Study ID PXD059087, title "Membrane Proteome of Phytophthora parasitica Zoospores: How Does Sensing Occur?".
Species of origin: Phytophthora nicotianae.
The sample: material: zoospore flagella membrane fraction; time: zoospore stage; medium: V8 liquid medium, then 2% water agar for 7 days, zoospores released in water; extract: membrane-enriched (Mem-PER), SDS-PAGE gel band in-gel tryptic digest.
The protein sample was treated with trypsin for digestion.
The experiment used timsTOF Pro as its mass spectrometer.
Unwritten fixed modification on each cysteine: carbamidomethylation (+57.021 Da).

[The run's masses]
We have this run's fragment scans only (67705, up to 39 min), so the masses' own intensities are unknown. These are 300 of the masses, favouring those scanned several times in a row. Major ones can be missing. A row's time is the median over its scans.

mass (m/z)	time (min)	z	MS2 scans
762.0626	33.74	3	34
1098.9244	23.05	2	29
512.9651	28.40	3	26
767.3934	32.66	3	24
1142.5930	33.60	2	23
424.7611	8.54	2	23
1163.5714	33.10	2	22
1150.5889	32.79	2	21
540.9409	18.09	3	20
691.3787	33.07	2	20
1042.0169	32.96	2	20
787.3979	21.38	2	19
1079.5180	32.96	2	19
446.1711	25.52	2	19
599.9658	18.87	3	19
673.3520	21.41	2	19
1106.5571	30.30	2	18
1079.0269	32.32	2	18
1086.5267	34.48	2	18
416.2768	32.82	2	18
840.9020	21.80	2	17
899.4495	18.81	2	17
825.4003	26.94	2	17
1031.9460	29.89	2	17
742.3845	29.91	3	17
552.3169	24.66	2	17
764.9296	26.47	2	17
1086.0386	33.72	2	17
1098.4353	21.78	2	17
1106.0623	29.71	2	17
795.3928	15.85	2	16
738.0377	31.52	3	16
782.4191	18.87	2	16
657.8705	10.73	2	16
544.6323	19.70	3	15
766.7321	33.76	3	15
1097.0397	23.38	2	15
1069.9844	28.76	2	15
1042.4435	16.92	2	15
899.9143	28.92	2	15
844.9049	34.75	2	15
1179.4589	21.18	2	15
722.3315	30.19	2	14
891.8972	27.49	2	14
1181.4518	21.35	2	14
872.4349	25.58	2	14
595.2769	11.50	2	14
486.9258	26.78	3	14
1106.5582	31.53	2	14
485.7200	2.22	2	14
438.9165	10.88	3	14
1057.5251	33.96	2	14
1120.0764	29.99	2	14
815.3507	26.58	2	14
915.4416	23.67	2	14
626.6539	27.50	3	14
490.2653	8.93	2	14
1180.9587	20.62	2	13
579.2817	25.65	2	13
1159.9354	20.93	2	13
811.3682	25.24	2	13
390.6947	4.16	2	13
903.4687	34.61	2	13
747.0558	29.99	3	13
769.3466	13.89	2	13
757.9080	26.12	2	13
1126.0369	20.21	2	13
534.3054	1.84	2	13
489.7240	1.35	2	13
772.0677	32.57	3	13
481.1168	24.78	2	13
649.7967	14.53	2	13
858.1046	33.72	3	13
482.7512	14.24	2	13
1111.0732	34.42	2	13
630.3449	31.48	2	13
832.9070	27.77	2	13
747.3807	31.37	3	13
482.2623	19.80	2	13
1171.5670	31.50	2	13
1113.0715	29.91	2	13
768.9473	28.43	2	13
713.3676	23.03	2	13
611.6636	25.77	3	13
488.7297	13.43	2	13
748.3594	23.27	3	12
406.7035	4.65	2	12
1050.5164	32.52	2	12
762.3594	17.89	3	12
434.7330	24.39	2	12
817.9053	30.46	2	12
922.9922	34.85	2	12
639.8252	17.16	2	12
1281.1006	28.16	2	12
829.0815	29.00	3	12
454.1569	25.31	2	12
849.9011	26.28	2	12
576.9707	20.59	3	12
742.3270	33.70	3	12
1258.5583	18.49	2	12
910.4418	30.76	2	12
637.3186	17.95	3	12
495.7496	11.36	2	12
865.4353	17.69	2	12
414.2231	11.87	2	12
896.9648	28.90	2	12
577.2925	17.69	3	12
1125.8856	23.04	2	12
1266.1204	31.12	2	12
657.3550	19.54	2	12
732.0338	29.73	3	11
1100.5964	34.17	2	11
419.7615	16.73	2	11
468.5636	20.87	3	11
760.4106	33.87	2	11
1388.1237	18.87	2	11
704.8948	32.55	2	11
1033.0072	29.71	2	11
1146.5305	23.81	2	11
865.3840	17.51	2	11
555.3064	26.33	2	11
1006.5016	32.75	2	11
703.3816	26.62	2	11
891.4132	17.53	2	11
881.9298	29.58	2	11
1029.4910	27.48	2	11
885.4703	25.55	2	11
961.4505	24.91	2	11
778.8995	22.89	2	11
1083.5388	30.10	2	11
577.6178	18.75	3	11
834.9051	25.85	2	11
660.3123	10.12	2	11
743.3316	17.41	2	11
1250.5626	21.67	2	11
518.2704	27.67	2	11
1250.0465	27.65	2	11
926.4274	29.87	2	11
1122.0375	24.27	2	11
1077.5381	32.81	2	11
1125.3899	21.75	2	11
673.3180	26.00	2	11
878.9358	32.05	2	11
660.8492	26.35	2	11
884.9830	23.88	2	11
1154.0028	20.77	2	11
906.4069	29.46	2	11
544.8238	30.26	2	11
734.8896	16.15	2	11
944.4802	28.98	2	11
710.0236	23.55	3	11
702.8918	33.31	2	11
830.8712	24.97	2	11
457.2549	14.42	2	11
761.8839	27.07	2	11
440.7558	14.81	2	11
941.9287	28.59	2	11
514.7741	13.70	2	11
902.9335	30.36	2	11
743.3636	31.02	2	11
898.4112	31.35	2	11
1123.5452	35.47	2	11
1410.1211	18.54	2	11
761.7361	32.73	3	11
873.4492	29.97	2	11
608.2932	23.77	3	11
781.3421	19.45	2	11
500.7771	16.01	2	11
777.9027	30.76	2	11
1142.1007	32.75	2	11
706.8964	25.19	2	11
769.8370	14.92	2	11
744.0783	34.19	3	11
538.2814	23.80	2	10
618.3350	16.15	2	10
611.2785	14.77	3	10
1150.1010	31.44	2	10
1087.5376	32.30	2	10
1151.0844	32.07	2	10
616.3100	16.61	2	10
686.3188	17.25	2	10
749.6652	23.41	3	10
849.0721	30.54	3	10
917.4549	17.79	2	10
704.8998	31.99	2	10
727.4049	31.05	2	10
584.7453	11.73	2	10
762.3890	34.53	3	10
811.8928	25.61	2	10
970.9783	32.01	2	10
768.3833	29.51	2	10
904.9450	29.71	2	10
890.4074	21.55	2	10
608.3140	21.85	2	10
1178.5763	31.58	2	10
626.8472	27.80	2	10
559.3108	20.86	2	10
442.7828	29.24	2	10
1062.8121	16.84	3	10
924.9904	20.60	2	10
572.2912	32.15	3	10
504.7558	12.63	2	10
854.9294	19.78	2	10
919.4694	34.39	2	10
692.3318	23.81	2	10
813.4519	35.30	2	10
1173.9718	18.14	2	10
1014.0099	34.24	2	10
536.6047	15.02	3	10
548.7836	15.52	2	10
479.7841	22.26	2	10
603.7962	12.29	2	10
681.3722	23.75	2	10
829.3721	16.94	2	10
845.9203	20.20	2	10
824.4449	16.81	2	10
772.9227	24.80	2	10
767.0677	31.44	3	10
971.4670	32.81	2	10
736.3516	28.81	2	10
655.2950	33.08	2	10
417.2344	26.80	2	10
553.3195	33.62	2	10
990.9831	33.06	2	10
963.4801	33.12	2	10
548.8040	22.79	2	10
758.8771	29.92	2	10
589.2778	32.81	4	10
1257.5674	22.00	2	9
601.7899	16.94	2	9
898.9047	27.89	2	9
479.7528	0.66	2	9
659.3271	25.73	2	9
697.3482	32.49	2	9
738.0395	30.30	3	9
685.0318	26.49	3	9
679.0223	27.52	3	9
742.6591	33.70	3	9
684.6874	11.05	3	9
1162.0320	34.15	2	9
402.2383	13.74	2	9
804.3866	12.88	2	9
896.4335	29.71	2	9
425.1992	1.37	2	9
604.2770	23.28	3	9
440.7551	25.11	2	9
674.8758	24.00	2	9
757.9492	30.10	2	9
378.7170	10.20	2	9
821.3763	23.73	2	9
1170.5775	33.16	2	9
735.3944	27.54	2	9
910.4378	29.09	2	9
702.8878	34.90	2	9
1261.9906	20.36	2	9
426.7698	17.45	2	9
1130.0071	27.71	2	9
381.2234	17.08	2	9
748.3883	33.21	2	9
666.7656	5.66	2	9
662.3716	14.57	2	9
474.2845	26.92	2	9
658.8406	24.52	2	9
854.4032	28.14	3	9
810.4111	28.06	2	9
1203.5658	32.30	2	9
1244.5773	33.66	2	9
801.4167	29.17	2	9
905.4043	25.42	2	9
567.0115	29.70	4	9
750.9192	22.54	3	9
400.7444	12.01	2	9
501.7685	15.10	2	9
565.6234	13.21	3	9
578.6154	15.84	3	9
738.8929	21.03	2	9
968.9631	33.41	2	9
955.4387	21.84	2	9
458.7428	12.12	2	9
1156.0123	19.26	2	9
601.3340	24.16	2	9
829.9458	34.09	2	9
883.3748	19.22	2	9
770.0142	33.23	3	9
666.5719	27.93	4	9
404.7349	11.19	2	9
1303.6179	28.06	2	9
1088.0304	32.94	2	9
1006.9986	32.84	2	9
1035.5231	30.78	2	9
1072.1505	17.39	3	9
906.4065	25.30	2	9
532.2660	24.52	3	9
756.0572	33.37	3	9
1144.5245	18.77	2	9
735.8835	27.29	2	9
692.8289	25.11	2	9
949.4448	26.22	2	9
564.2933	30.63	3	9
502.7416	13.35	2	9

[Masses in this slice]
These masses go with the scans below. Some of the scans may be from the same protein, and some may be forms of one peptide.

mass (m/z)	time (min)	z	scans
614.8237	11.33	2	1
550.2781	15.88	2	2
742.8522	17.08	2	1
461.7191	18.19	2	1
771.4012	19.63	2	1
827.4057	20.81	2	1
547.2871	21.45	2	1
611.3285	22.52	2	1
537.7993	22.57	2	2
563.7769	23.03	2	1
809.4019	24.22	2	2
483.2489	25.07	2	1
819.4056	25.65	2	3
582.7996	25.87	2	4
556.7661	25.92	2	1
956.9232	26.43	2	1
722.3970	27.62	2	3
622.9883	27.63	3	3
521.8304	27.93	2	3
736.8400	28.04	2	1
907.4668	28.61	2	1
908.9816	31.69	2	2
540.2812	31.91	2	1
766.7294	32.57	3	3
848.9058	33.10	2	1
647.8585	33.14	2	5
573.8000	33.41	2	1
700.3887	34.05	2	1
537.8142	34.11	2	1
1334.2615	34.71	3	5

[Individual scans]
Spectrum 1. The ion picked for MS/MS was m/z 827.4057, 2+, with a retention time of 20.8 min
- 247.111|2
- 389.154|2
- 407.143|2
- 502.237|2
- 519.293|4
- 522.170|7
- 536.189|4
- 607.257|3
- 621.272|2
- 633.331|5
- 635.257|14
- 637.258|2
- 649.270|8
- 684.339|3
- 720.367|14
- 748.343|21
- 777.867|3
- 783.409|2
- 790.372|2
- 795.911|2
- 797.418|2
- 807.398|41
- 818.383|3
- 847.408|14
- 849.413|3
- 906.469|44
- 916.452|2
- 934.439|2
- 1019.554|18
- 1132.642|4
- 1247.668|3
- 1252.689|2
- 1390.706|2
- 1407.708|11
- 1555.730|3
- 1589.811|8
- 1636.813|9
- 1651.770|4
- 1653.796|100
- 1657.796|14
Putative peptide: VM(+15.99)CDLIVSSNTSGVR [0.99]
Annotated peaks: b2 = 247.111; CDL internal = 389.154; b3 = 407.143; CDLI internal = 502.237; y5 = 519.293; b4 = 522.170; M(+15.99)CDL internal = 536.189; a5 = 607.257; y6 = 633.331; b5 = 635.257; b6-CH4SO = 684.339; y7 = 720.367; b6 = 748.343; y14(2+) = 777.867; b7-CH4SO = 783.409; y8-NH3 = 790.372; y8 = 807.398; b7 = 847.408; y9 = 906.469; b8 = 934.439; y10 = 1019.554; y11 = 1132.642; y12 = 1247.668; y13 = 1407.708; precursor = 1653.796

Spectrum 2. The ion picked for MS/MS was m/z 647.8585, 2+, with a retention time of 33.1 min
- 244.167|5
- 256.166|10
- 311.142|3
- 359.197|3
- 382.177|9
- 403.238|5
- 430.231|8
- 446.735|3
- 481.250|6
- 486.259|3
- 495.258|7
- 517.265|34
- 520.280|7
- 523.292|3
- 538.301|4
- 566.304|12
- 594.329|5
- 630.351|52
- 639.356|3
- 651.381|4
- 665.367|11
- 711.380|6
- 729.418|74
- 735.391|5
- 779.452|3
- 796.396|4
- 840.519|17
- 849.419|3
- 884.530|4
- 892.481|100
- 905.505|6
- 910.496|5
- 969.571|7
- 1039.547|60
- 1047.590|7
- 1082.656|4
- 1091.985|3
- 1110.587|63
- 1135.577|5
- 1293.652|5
Putative peptide: ALAFYVLSADPK [0.99]
Annotated peaks: y2 = 244.167; b3 = 256.166; FY internal = 311.142; y3 = 359.197; AFY internal = 382.177; b4 = 403.238; y4 = 430.231; AFYV internal = 481.250; y5 = 517.265; y9(2+) = 520.280; FYVL internal = 523.292; b5 = 566.304; y6 = 630.351; precursor-NH3(2+) = 639.356; b6 = 665.367; y7 = 729.418; y8 = 892.481; y9 = 1039.547; y10 = 1110.587

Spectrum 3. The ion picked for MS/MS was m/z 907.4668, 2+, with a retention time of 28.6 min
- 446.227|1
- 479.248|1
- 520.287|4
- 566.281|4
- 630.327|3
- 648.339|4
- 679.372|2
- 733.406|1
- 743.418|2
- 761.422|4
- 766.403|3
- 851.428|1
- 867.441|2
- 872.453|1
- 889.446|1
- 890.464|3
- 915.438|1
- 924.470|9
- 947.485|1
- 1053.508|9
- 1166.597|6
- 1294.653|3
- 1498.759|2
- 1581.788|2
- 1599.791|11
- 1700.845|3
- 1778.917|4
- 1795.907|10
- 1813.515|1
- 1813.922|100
Putative peptide: LTTGFQLEGTSLSSSTGK [0.99]
Annotated peaks: y5 = 479.248; y6 = 566.281; b6-H2O = 630.327; b6 = 648.339; y7 = 679.372; b7-H2O = 743.418; b7 = 761.422; y8 = 766.403; y9 = 867.441; b8-H2O = 872.453; b8 = 890.464; y10 = 924.470; b9 = 947.485; y11 = 1053.508; y12 = 1166.597; y13 = 1294.653; y15 = 1498.759; y16-H2O = 1581.788; y16 = 1599.791; y17 = 1700.845; precursor = 1813.922

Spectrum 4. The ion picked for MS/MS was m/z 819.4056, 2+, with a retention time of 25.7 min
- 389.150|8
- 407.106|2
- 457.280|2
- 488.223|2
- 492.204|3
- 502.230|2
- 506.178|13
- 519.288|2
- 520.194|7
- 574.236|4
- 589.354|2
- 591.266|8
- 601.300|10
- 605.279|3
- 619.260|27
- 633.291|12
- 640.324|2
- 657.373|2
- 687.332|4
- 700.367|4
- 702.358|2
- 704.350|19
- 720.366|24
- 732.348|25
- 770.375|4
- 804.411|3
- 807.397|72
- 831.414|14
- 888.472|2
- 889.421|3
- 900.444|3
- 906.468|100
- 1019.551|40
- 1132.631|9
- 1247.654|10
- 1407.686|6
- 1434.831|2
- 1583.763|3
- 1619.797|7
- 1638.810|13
Relative to scan 1, this peptide measures about 16.00 Da lighter. Recurring here: that scan's y5, y7, y8, y9, y10, y11, y12 and y13. Shifted by that mass: scan 1's b4 to 506.178, b5 to 619.260, b6 to 732.348, b7 to 831.414.
Putative peptide: VMCDLIVSSNTSGVR [0.99]
Annotated peaks: CDL internal = 389.150; MCD internal = 407.106; b4 = 506.178; y5 = 519.288; MCDL internal = 520.194; a5 = 591.266; b5 = 619.260; y7-H2O = 702.358; y13(2+) = 704.350; y7 = 720.366; b6 = 732.348; y8 = 807.397; b7 = 831.414; b8-H2O = 900.444; y9 = 906.468; y10 = 1019.551; y11 = 1132.631; y12 = 1247.654; y13 = 1407.686

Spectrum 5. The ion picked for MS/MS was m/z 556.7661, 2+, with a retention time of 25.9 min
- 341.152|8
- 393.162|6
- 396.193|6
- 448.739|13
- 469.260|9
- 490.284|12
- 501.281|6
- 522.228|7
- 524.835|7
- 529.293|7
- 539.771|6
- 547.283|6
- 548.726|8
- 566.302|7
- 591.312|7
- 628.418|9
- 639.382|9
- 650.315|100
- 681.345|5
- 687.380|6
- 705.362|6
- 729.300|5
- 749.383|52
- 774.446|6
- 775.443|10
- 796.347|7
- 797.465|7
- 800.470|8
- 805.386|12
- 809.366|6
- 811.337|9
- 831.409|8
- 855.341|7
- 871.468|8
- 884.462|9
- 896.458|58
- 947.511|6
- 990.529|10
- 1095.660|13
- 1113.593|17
Putative peptide: SEFVCAMIR [0.85] or none of these [0.15]
Annotated peaks: y4 = 490.284; y5 = 650.315; y6 = 749.383; y7 = 896.458

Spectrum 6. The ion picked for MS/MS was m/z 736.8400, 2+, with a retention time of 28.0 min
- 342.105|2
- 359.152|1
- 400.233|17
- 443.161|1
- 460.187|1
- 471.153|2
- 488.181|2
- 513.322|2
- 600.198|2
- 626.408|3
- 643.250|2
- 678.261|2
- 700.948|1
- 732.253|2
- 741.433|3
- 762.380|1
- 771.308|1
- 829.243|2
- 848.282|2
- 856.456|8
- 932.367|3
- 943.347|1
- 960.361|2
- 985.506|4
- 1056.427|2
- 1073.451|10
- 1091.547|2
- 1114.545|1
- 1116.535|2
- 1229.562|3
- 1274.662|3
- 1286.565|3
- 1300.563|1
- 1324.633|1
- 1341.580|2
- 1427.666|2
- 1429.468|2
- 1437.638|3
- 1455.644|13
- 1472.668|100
Putative peptide: WGDEEDDLLPQR [0.99]
Annotated peaks: y3 = 400.233; a4 = 460.187; b4 = 488.181; y4 = 513.322; y5 = 626.408; b6 = 732.253; y6 = 741.433; y7 = 856.456; a8 = 932.367; b8 = 960.361; y8 = 985.506; b9 = 1073.451; y9 = 1114.545; y10 = 1229.562; precursor = 1472.668

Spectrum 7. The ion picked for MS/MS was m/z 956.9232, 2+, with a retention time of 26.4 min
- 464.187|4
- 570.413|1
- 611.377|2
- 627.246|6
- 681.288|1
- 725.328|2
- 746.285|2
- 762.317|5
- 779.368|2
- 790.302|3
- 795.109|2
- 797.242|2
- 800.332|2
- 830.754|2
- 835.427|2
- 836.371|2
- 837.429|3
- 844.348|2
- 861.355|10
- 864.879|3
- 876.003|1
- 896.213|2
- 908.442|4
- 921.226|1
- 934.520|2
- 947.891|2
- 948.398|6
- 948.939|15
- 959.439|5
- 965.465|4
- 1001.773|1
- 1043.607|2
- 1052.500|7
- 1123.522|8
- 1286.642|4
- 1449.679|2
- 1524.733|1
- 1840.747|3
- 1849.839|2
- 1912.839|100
Putative peptide: NAYDYYASGADDM(+15.99)VTLK [0.90]
Annotated peaks: b5 = 627.246; y13(2+) = 725.328; a6 = 762.317; b6 = 790.302; b7 = 861.355; y8 = 908.442; precursor-NH3(2+) = 948.398; y9 = 965.465; y10 = 1052.500; y11 = 1123.522; y13 = 1449.679; precursor = 1912.839

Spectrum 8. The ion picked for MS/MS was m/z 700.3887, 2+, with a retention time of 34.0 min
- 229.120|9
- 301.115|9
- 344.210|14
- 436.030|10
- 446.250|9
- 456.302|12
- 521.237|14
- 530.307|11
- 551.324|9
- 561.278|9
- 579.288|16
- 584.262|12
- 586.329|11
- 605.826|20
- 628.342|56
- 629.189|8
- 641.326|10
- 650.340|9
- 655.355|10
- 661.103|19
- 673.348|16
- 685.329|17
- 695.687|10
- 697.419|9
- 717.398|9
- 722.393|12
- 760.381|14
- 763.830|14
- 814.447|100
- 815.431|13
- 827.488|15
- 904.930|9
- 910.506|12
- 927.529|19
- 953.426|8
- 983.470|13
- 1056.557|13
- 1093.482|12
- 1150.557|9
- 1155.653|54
Putative peptide: MLVEISVPIAGDR [0.99]
Annotated peaks: VE internal = 229.120; b5 = 586.329; y6 = 628.342; b6-H2O = 655.355; b6 = 673.348; y8 = 814.447; y9-NH3 = 910.506; y9 = 927.529; y10 = 1056.557; y11 = 1155.653

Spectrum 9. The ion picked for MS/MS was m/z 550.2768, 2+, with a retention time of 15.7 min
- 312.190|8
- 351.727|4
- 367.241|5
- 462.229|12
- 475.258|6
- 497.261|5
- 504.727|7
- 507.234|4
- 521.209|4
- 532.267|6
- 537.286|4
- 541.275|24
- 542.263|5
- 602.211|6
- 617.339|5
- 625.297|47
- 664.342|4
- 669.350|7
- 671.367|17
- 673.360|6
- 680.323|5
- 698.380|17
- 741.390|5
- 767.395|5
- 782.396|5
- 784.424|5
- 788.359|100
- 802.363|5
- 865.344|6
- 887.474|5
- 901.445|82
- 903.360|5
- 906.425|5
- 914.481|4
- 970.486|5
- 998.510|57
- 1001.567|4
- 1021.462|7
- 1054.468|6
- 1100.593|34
Putative peptide: TPLYYATDR [0.99]
Annotated peaks: b3 = 312.190; y4 = 462.229; b4 = 475.258; precursor-H2O(2+) = 541.275; y5 = 625.297; y6 = 788.359; y7 = 901.445; y8 = 998.510

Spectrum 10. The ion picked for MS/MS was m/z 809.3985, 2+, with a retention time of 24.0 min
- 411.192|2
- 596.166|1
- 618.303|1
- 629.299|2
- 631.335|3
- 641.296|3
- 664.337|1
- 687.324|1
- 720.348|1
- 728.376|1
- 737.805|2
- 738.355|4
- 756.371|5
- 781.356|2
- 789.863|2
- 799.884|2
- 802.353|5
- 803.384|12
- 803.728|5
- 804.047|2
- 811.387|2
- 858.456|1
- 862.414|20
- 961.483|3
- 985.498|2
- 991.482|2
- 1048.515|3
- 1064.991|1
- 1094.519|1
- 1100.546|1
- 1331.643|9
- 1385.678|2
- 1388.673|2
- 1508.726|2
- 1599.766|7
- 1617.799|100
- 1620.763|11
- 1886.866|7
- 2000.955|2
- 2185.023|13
Putative peptide: no confident match

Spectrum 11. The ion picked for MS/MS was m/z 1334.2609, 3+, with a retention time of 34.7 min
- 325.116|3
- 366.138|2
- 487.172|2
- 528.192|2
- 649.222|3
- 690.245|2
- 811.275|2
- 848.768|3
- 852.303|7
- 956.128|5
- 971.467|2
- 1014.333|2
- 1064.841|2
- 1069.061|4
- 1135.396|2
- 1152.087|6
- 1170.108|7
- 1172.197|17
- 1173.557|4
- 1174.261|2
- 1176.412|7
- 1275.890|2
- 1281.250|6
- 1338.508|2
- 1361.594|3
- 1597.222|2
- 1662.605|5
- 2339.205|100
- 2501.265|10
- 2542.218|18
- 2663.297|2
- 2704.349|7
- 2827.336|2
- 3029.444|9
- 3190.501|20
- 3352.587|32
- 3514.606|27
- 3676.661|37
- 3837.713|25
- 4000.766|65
Putative peptide: unknown

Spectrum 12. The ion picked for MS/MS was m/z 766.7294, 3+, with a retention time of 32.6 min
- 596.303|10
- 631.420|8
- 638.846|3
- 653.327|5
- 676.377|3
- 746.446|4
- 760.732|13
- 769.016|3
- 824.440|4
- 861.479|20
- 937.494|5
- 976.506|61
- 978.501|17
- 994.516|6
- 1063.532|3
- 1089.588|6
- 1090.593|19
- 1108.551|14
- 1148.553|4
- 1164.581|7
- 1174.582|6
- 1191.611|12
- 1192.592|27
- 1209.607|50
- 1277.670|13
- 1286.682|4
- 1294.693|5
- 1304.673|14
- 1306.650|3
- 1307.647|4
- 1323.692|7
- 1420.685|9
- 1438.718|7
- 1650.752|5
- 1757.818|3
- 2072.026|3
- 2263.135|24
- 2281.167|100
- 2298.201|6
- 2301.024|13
Putative peptide: no peptide assigned

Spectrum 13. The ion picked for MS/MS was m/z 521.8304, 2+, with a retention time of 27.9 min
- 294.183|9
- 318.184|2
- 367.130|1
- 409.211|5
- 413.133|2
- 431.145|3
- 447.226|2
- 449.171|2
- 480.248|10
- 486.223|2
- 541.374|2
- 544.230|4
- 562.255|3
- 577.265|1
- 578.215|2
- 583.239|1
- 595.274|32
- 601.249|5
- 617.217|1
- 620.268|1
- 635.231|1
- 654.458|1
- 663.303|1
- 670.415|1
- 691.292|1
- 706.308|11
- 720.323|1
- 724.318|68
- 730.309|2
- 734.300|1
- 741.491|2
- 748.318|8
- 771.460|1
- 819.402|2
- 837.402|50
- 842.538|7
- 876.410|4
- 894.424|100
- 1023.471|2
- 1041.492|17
Putative peptide: SITSLPVVVK [0.70] or none of these [0.30]
Annotated peaks: y5 = 541.374; y6 = 654.458; y7 = 741.491; y8 = 842.538
Likely co-fragmented peptide: FGLEDADFK (2+, m/z 521.25): y2 = 294.183; b3 = 318.184; y3 = 409.211; b4 = 447.226; y4 = 480.248; b5 = 562.255; y5 = 595.274; y6 = 724.318; b7 = 748.318; y7 = 837.402; y8 = 894.424

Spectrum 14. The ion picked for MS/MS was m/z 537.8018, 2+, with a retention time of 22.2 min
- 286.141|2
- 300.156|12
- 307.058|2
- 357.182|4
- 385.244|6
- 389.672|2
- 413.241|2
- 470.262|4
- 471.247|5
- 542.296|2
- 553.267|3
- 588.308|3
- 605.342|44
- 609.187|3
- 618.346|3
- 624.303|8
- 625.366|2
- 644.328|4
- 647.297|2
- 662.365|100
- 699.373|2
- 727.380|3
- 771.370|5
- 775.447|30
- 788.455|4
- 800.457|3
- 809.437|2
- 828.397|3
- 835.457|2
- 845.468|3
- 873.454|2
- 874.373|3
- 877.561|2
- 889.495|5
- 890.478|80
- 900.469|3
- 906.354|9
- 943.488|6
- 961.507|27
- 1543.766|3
Putative peptide: LADIGPAYVR [0.99]
Annotated peaks: DIG internal = 286.141; b3 = 300.156; a4 = 385.244; b4 = 413.241; b5 = 470.262; y5 = 605.342; y6 = 662.365; y7 = 775.447; y8-NH3 = 873.454; y8 = 890.478; y9 = 961.507

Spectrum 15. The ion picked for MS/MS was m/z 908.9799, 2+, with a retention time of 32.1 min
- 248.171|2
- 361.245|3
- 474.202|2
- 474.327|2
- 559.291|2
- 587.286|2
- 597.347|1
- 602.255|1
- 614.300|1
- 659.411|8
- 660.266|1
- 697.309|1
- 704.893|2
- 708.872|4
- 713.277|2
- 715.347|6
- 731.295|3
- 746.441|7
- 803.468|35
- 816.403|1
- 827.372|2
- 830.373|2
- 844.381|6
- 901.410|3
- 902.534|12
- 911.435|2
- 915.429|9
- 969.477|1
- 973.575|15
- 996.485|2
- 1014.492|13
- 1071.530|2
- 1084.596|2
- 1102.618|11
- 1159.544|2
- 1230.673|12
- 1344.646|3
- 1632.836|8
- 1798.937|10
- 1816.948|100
Putative peptide: ALSEWQEAVGSGQLLTK [0.99]
Annotated peaks: y3 = 361.245; y4 = 474.327; a5 = 559.291; b5 = 587.286; y6 = 659.411; y13(2+) = 708.872; b6 = 715.347; y7 = 746.441; y8 = 803.468; b7-NH3 = 827.372; b7 = 844.381; y9 = 902.534; b8 = 915.429; y10 = 973.575; b9-H2O = 996.485; b9 = 1014.492; b10 = 1071.530; y11-H2O = 1084.596; y11 = 1102.618; y12 = 1230.673; y15 = 1632.836; precursor = 1816.948

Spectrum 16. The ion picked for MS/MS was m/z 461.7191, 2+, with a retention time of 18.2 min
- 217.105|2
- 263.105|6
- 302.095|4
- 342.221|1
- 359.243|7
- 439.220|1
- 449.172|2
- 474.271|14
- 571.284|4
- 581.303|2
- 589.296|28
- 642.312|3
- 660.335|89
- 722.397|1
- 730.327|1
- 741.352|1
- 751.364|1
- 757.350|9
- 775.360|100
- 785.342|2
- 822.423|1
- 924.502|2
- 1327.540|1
Putative peptide: FDADDLAR [0.98]
Annotated peaks: b2 = 263.105; y3-NH3 = 342.221; y3 = 359.243; b4 = 449.172; y4 = 474.271; y5-H2O = 571.284; y5 = 589.296; y6 = 660.335; y7-H2O = 757.350; y7 = 775.360

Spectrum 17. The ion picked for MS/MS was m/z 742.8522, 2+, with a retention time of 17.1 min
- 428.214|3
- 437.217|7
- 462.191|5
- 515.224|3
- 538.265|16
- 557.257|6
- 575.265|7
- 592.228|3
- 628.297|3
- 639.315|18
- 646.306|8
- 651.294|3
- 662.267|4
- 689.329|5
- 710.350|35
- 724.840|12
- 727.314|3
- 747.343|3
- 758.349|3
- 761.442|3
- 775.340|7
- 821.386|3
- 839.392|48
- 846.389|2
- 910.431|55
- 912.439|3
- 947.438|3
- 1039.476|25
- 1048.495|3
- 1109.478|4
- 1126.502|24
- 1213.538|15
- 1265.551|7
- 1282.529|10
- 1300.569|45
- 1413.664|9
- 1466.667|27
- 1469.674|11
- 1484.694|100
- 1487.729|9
Putative peptide: ALSSSEAEATTFDR [0.99]
Annotated peaks: b5-H2O = 428.214; y3 = 437.217; y4 = 538.265; b6-H2O = 557.257; b6 = 575.265; b7-H2O = 628.297; y5 = 639.315; b7 = 646.306; y6 = 710.350; y7-H2O = 821.386; y7 = 839.392; b9 = 846.389; y8 = 910.431; b10 = 947.438; y9 = 1039.476; b11 = 1048.495; y10-NH3 = 1109.478; y10 = 1126.502; y11 = 1213.538; y12 = 1300.569; y13 = 1413.664; precursor = 1484.694

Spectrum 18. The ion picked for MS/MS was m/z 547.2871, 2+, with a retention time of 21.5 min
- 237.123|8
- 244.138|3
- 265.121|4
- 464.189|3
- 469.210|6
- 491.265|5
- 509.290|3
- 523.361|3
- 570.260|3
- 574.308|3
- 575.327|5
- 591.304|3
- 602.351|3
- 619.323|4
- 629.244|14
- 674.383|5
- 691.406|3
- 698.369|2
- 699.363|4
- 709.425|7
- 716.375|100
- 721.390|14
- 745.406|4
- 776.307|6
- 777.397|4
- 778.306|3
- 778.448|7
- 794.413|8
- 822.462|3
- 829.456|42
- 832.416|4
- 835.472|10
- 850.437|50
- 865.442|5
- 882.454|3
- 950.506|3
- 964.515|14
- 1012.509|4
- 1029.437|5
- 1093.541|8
Putative peptide: TYIPQGWTK [0.98]
Annotated peaks: a2 = 237.123; b2 = 265.121; y4 = 491.265; y5 = 619.323; y6-H2O = 698.369; y6 = 716.375; y7 = 829.456

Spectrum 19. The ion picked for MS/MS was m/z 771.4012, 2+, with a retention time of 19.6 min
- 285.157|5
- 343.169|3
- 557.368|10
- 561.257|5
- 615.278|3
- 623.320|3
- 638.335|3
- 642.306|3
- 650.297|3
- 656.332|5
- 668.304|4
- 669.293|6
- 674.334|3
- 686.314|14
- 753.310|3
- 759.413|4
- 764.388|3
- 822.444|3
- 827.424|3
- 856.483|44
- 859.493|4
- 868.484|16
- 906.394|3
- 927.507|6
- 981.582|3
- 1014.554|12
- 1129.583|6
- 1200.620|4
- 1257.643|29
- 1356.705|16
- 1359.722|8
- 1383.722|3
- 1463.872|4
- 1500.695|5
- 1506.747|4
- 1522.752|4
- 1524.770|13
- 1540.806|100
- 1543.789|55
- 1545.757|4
Putative peptide: NAVGADSAPSDPITVK [0.99]
Annotated peaks: b3 = 285.157; y5 = 557.368; b7 = 615.278; b8-H2O = 668.304; b8-NH3 = 669.293; b8 = 686.314; y8 = 856.483; y10 = 1014.554; y11 = 1129.583; y12 = 1200.620; y13 = 1257.643; y14 = 1356.705

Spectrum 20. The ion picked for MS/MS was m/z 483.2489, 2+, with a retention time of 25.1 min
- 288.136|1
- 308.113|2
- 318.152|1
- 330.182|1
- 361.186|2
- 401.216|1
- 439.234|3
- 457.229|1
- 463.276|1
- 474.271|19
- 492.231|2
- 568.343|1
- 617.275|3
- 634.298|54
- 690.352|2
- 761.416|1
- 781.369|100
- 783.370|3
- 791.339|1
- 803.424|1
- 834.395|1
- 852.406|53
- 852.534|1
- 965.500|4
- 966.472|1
Putative peptide: LAFCLEGR [0.99]
Annotated peaks: y3 = 361.186; y4 = 474.271; b4 = 492.231; y5-NH3 = 617.275; y5 = 634.298; y6 = 781.369; y7-H2O = 834.395; y7 = 852.406

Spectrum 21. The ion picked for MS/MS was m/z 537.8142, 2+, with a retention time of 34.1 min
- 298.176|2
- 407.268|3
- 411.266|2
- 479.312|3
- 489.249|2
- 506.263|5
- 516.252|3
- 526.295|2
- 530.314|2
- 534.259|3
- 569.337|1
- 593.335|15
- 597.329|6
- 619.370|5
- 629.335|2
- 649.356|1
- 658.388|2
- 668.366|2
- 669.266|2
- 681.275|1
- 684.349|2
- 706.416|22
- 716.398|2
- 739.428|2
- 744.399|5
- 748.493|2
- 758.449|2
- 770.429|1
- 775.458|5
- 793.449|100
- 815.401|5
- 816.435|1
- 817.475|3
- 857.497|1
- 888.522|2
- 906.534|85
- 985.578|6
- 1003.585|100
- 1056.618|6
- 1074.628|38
Putative peptide: APLSLDAFIK [0.99]
Annotated peaks: PLS internal = 298.176; y3 = 407.268; PLSL internal = 411.266; a6 = 569.337; y5 = 593.335; b6 = 597.329; b7 = 668.366; y6 = 706.416; y7 = 793.449; y8-H2O = 888.522; y8 = 906.534; y9-H2O = 985.578; y9 = 1003.585; precursor = 1074.628

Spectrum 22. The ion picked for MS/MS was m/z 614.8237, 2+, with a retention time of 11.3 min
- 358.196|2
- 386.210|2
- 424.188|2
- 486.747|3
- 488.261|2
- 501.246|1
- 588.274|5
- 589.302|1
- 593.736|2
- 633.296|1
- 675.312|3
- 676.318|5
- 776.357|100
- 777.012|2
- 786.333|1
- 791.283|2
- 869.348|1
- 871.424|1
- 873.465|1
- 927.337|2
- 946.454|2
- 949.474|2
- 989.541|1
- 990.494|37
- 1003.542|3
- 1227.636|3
Putative peptide: unassigned

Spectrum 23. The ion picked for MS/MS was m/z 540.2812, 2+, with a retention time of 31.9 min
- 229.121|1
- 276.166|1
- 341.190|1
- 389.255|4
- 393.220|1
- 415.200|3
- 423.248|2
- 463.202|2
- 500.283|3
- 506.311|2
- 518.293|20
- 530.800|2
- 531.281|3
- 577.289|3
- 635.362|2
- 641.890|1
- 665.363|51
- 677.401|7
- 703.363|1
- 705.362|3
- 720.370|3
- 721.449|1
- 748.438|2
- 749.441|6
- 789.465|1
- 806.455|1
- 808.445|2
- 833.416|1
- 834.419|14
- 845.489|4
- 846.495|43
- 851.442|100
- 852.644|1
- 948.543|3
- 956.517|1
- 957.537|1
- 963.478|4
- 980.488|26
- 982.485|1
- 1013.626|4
Putative peptide: VEWFELTR [0.99]
Annotated peaks: b2 = 229.121; y2 = 276.166; y3 = 389.255; b3 = 415.200; EWF internal = 463.202; y4-H2O = 500.283; y4 = 518.293; precursor-H2O(2+) = 531.281; y5 = 665.363; y6-H2O = 833.416; y6-NH3 = 834.419; y6 = 851.442; y7 = 980.488

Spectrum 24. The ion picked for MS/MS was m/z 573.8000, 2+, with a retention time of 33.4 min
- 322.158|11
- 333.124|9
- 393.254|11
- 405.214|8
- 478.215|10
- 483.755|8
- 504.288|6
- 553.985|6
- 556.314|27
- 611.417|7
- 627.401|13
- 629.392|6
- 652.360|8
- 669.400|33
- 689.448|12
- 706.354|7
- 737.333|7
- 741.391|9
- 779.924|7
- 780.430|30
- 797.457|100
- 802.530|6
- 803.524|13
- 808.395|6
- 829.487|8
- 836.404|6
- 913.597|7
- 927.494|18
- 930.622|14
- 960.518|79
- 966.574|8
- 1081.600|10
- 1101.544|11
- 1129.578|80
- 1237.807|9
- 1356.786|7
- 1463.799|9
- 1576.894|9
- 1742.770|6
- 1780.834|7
Putative peptide: WYQLYVFK [0.90]
Annotated peaks: a2 = 322.158; y3 = 393.254; YQL internal = 405.214; b3 = 478.215; y4 = 556.314; y5 = 669.400; b5-NH3 = 737.333; y6-NH3 = 780.430; y6 = 797.457; b6-NH3 = 836.404; y7 = 960.518

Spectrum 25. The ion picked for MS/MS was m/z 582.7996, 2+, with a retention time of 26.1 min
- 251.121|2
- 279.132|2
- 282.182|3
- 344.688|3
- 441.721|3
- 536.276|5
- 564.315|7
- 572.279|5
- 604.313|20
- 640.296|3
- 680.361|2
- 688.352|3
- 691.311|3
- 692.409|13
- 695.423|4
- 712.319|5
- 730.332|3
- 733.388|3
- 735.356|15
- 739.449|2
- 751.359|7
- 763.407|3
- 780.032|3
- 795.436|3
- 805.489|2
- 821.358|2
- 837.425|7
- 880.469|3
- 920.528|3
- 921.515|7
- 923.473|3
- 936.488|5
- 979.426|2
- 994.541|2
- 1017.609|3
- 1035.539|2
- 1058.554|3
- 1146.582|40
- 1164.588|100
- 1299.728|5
Putative peptide: EDDLKELFR [0.90]
Annotated peaks: y4 = 564.315; y5 = 692.409; b6-H2O = 712.319; b6 = 730.332; y6 = 805.489; y7 = 920.528; y8 = 1035.539; precursor = 1164.588

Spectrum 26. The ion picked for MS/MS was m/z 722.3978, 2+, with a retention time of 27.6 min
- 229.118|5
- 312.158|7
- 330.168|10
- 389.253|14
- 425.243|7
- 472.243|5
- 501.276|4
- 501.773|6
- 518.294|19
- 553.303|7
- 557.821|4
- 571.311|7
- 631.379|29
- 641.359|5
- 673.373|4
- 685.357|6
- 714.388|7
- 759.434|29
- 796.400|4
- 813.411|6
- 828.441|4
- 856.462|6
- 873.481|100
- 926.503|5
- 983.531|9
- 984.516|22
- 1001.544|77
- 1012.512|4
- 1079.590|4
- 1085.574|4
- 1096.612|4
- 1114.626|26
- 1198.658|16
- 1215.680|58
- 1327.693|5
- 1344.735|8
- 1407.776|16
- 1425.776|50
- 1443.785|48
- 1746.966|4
Putative peptide: VETLQNQLETLR [0.99]
Annotated peaks: b2 = 229.118; b3-H2O = 312.158; b3 = 330.168; y3 = 389.253; b4-H2O = 425.243; ETLQ internal = 472.243; y8(2+) = 501.276; y4 = 518.294; b5-H2O = 553.303; y9(2+) = 557.821; b5 = 571.311; y5 = 631.379; b6 = 685.357; y6 = 759.434; b7-NH3 = 796.400; b7 = 813.411; y7-NH3 = 856.462; y7 = 873.481; b8 = 926.503; y8-H2O = 983.531; y8-NH3 = 984.516; y8 = 1001.544; y9-H2O = 1096.612; y9 = 1114.626; y10-NH3 = 1198.658; y10 = 1215.680; y11-NH3 = 1327.693; y11 = 1344.735; precursor = 1443.785

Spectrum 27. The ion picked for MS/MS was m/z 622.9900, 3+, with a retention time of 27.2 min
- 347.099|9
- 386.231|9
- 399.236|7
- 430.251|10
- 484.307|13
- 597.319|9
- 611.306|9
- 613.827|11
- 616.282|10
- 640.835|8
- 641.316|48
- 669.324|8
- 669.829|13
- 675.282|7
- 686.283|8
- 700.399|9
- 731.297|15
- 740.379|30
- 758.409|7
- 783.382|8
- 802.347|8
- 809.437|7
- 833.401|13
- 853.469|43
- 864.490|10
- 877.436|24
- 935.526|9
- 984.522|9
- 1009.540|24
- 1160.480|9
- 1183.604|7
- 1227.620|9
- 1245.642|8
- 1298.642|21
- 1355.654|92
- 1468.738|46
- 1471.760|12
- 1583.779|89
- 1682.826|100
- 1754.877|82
Putative peptide: IAVDLGCEGVLVSNHGAR [0.99]
Annotated peaks: y6 = 641.316; y13-H2O(2+) = 669.324; y13-H2O(2+) 13C = 669.829; y7 = 740.379; y15-H2O(2+) = 783.382; y16-NH3(2+) = 833.401; y8 = 853.469; y17(2+) = 877.436; y10 = 1009.540; y12 = 1298.642; y13 = 1355.654; y14 = 1468.738; y15 = 1583.779; y16 = 1682.826

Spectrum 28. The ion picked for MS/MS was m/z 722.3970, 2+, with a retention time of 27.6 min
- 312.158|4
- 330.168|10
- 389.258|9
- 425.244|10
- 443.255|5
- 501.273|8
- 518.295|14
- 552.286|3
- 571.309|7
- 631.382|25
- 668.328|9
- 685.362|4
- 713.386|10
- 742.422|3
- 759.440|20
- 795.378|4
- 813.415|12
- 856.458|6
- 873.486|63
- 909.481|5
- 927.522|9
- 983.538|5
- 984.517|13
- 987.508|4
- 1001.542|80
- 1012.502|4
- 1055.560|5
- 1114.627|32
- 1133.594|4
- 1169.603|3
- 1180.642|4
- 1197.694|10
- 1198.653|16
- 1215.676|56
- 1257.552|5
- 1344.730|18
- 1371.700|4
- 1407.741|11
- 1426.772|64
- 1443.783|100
Same precursor as scan 26 and at about the same time. Recurring here: that scan's y5, y6, y7, y8, y8(2+), y9, y10 and y11.
Putative peptide: VETLQNQLETLR [0.99]
Annotated peaks: b3-H2O = 312.158; b3 = 330.168; y3 = 389.258; b4-H2O = 425.244; b4 = 443.255; y8(2+) = 501.273; y4 = 518.295; b5 = 571.309; y5 = 631.382; b6-NH3 = 668.328; b6 = 685.362; precursor-H2O(2+) = 713.386; y6-NH3 = 742.422; y6 = 759.440; b7 = 813.415; y7-NH3 = 856.458; y7 = 873.486; b8-NH3 = 909.481; y8-H2O = 983.538; y8-NH3 = 984.517; y8 = 1001.542; y9 = 1114.627; y10-NH3 = 1198.653; y10 = 1215.676; y11 = 1344.730; precursor = 1443.783

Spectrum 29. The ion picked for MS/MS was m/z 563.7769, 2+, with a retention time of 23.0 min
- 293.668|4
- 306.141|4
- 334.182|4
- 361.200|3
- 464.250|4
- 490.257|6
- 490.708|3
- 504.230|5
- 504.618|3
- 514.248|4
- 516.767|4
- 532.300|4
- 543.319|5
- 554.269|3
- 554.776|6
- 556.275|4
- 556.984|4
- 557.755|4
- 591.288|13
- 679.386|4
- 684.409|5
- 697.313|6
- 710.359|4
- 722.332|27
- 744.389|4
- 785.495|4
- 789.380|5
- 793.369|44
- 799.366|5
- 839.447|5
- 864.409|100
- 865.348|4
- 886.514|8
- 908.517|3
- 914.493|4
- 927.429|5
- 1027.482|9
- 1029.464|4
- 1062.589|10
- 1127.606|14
Putative peptide: VYAAMTEWR [0.99]
Annotated peaks: b3 = 334.182; y2 = 361.200; precursor-H2O(2+) = 554.776; y4 = 591.288; y5 = 722.332; y6 = 793.369; y7 = 864.409; y8 = 1027.482

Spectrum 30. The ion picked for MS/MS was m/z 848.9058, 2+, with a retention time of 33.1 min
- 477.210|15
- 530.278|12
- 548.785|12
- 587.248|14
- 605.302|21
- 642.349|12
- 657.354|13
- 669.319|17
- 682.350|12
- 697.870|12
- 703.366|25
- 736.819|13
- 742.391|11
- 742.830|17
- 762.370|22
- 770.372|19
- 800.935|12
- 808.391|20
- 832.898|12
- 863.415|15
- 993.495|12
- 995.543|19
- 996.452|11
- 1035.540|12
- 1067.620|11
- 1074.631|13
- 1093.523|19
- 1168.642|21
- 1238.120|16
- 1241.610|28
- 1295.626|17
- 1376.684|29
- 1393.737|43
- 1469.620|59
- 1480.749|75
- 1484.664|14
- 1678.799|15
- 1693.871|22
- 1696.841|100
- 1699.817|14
Putative peptide: IVEDFVDASMDTLNK [0.90]
Annotated peaks: b6 = 703.366; y13(2+) = 742.830; y7 = 808.391; y10 = 1093.523; y13 = 1484.664

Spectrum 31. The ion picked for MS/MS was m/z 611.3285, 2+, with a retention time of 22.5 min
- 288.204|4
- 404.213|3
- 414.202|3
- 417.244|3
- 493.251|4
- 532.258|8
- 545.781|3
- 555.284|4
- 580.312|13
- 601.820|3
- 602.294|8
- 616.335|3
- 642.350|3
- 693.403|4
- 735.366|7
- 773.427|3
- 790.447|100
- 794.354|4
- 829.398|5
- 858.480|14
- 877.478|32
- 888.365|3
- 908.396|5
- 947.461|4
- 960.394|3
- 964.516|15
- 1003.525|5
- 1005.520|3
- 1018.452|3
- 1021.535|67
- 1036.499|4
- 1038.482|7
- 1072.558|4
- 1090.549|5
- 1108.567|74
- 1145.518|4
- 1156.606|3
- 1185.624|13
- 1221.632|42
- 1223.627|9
Putative peptide: unknown

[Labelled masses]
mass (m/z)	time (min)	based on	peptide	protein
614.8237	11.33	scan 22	no label	-
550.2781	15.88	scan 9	TPLYYATDR	Cytoplasmic dynein 2 heavy chain 1 (W2HRM3)
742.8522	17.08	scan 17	ALSSSEAEATTFDR	Cytoplasmic dynein 2 heavy chain 1 (W2HRM3)
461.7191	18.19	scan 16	FDADDLAR	50S ribosomal protein L19 (W2MZD0)
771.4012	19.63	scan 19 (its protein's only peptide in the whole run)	NAVGADSAPSDPITVK	Ubiquitin-like 1-activating enzyme E1A (W2NHS1) (rests on one peptide)
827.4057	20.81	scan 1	VM(+15.99)CDLIVSSNTSGVR	50S ribosomal protein L19 (W2MZD0)
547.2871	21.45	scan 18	TYIPQGWTK	Cytoplasmic dynein 2 heavy chain 1 (W2HRM3)
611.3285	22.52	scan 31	no label	-
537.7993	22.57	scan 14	LADIGPAYVR	FMN hydroxy acid dehydrogenase domain-containing protein (W2FLA7)
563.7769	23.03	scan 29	VYAAMTEWR	Cytoplasmic dynein 2 heavy chain 1 (W2HRM3)
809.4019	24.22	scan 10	no label	-
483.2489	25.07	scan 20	LAFCLEGR	50S ribosomal protein L19 (W2MZD0)
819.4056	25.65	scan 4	VMCDLIVSSNTSGVR	50S ribosomal protein L19 (W2MZD0)
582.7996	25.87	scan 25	EDDLKELFR	Eukaryotic translation initiation factor 3 subunit G (A0A0W8CHP0)
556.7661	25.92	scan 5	SEFVCAMIR	Cytoplasmic dynein 2 heavy chain 1 (W2HRM3)
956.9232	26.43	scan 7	NAYDYYASGADDM(+15.99)VTLK	FMN hydroxy acid dehydrogenase domain-containing protein (W2FLA7)
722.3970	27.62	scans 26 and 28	VETLQNQLETLR	50S ribosomal protein L19 (W2MZD0)
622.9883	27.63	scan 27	IAVDLGCEGVLVSNHGAR	FMN hydroxy acid dehydrogenase domain-containing protein (W2FLA7)
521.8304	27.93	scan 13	SITSLPVVVK (uncertain)	FMN hydroxy acid dehydrogenase domain-containing protein (W2FLA7), if the peptide is right
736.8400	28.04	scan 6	WGDEEDDLLPQR	Eukaryotic translation initiation factor 3 subunit G (A0A0W8CHP0)
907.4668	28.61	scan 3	LTTGFQLEGTSLSSSTGK	Cytoplasmic dynein 2 heavy chain 1 (W2HRM3)
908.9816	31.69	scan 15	ALSEWQEAVGSGQLLTK	Cytoplasmic dynein 2 heavy chain 1 (W2HRM3)
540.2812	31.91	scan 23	VEWFELTR	Cytoplasmic dynein 2 heavy chain 1 (W2HRM3)
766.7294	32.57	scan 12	no label	-
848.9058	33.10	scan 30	IVEDFVDASMDTLNK	a variant or close relative of Cytoplasmic dynein 2 heavy chain 1 (W2HRM3)
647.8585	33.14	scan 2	ALAFYVLSADPK	50S ribosomal protein L19 (W2MZD0)
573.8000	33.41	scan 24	WYQLYVFK	FMN hydroxy acid dehydrogenase domain-containing protein (W2FLA7)
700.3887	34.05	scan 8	MLVEISVPIAGDR	Cytoplasmic dynein 2 heavy chain 1 (W2HRM3)
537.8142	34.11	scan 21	APLSLDAFIK	50S ribosomal protein L19 (W2MZD0)
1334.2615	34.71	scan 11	no label	-

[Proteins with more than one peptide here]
- Scans 1, 2, 4, 16, 20, 21, 26 and 28: 6 peptides of 50S ribosomal protein L19 (AM587_10009716, W2MZD0). These scans cover residues 5-22, 35-46, 123-130, 174-185 and 198-212 of its 268 residues.
- Scans 3, 5, 8, 9, 15, 17, 18, 23, 29 and 30: 10 peptides of Cytoplasmic dynein 2 heavy chain 1 (L916_21389, W2HRM3) or of its close relatives.
- Scans 6 and 25: 2 peptides of Eukaryotic translation initiation factor 3 subunit G (AM587_10002626, A0A0W8CHP0). These scans cover residues 8-19 and 226-234 of its 325 residues.
- Scans 7, 14, 24 and 27: 4 peptides of FMN hydroxy acid dehydrogenase domain-containing protein (AM588_10007892, W2FLA7). These scans cover residues 29-45, 139-146, 257-274 and 363-372 of its 382 residues. Scan 13 may belong here too.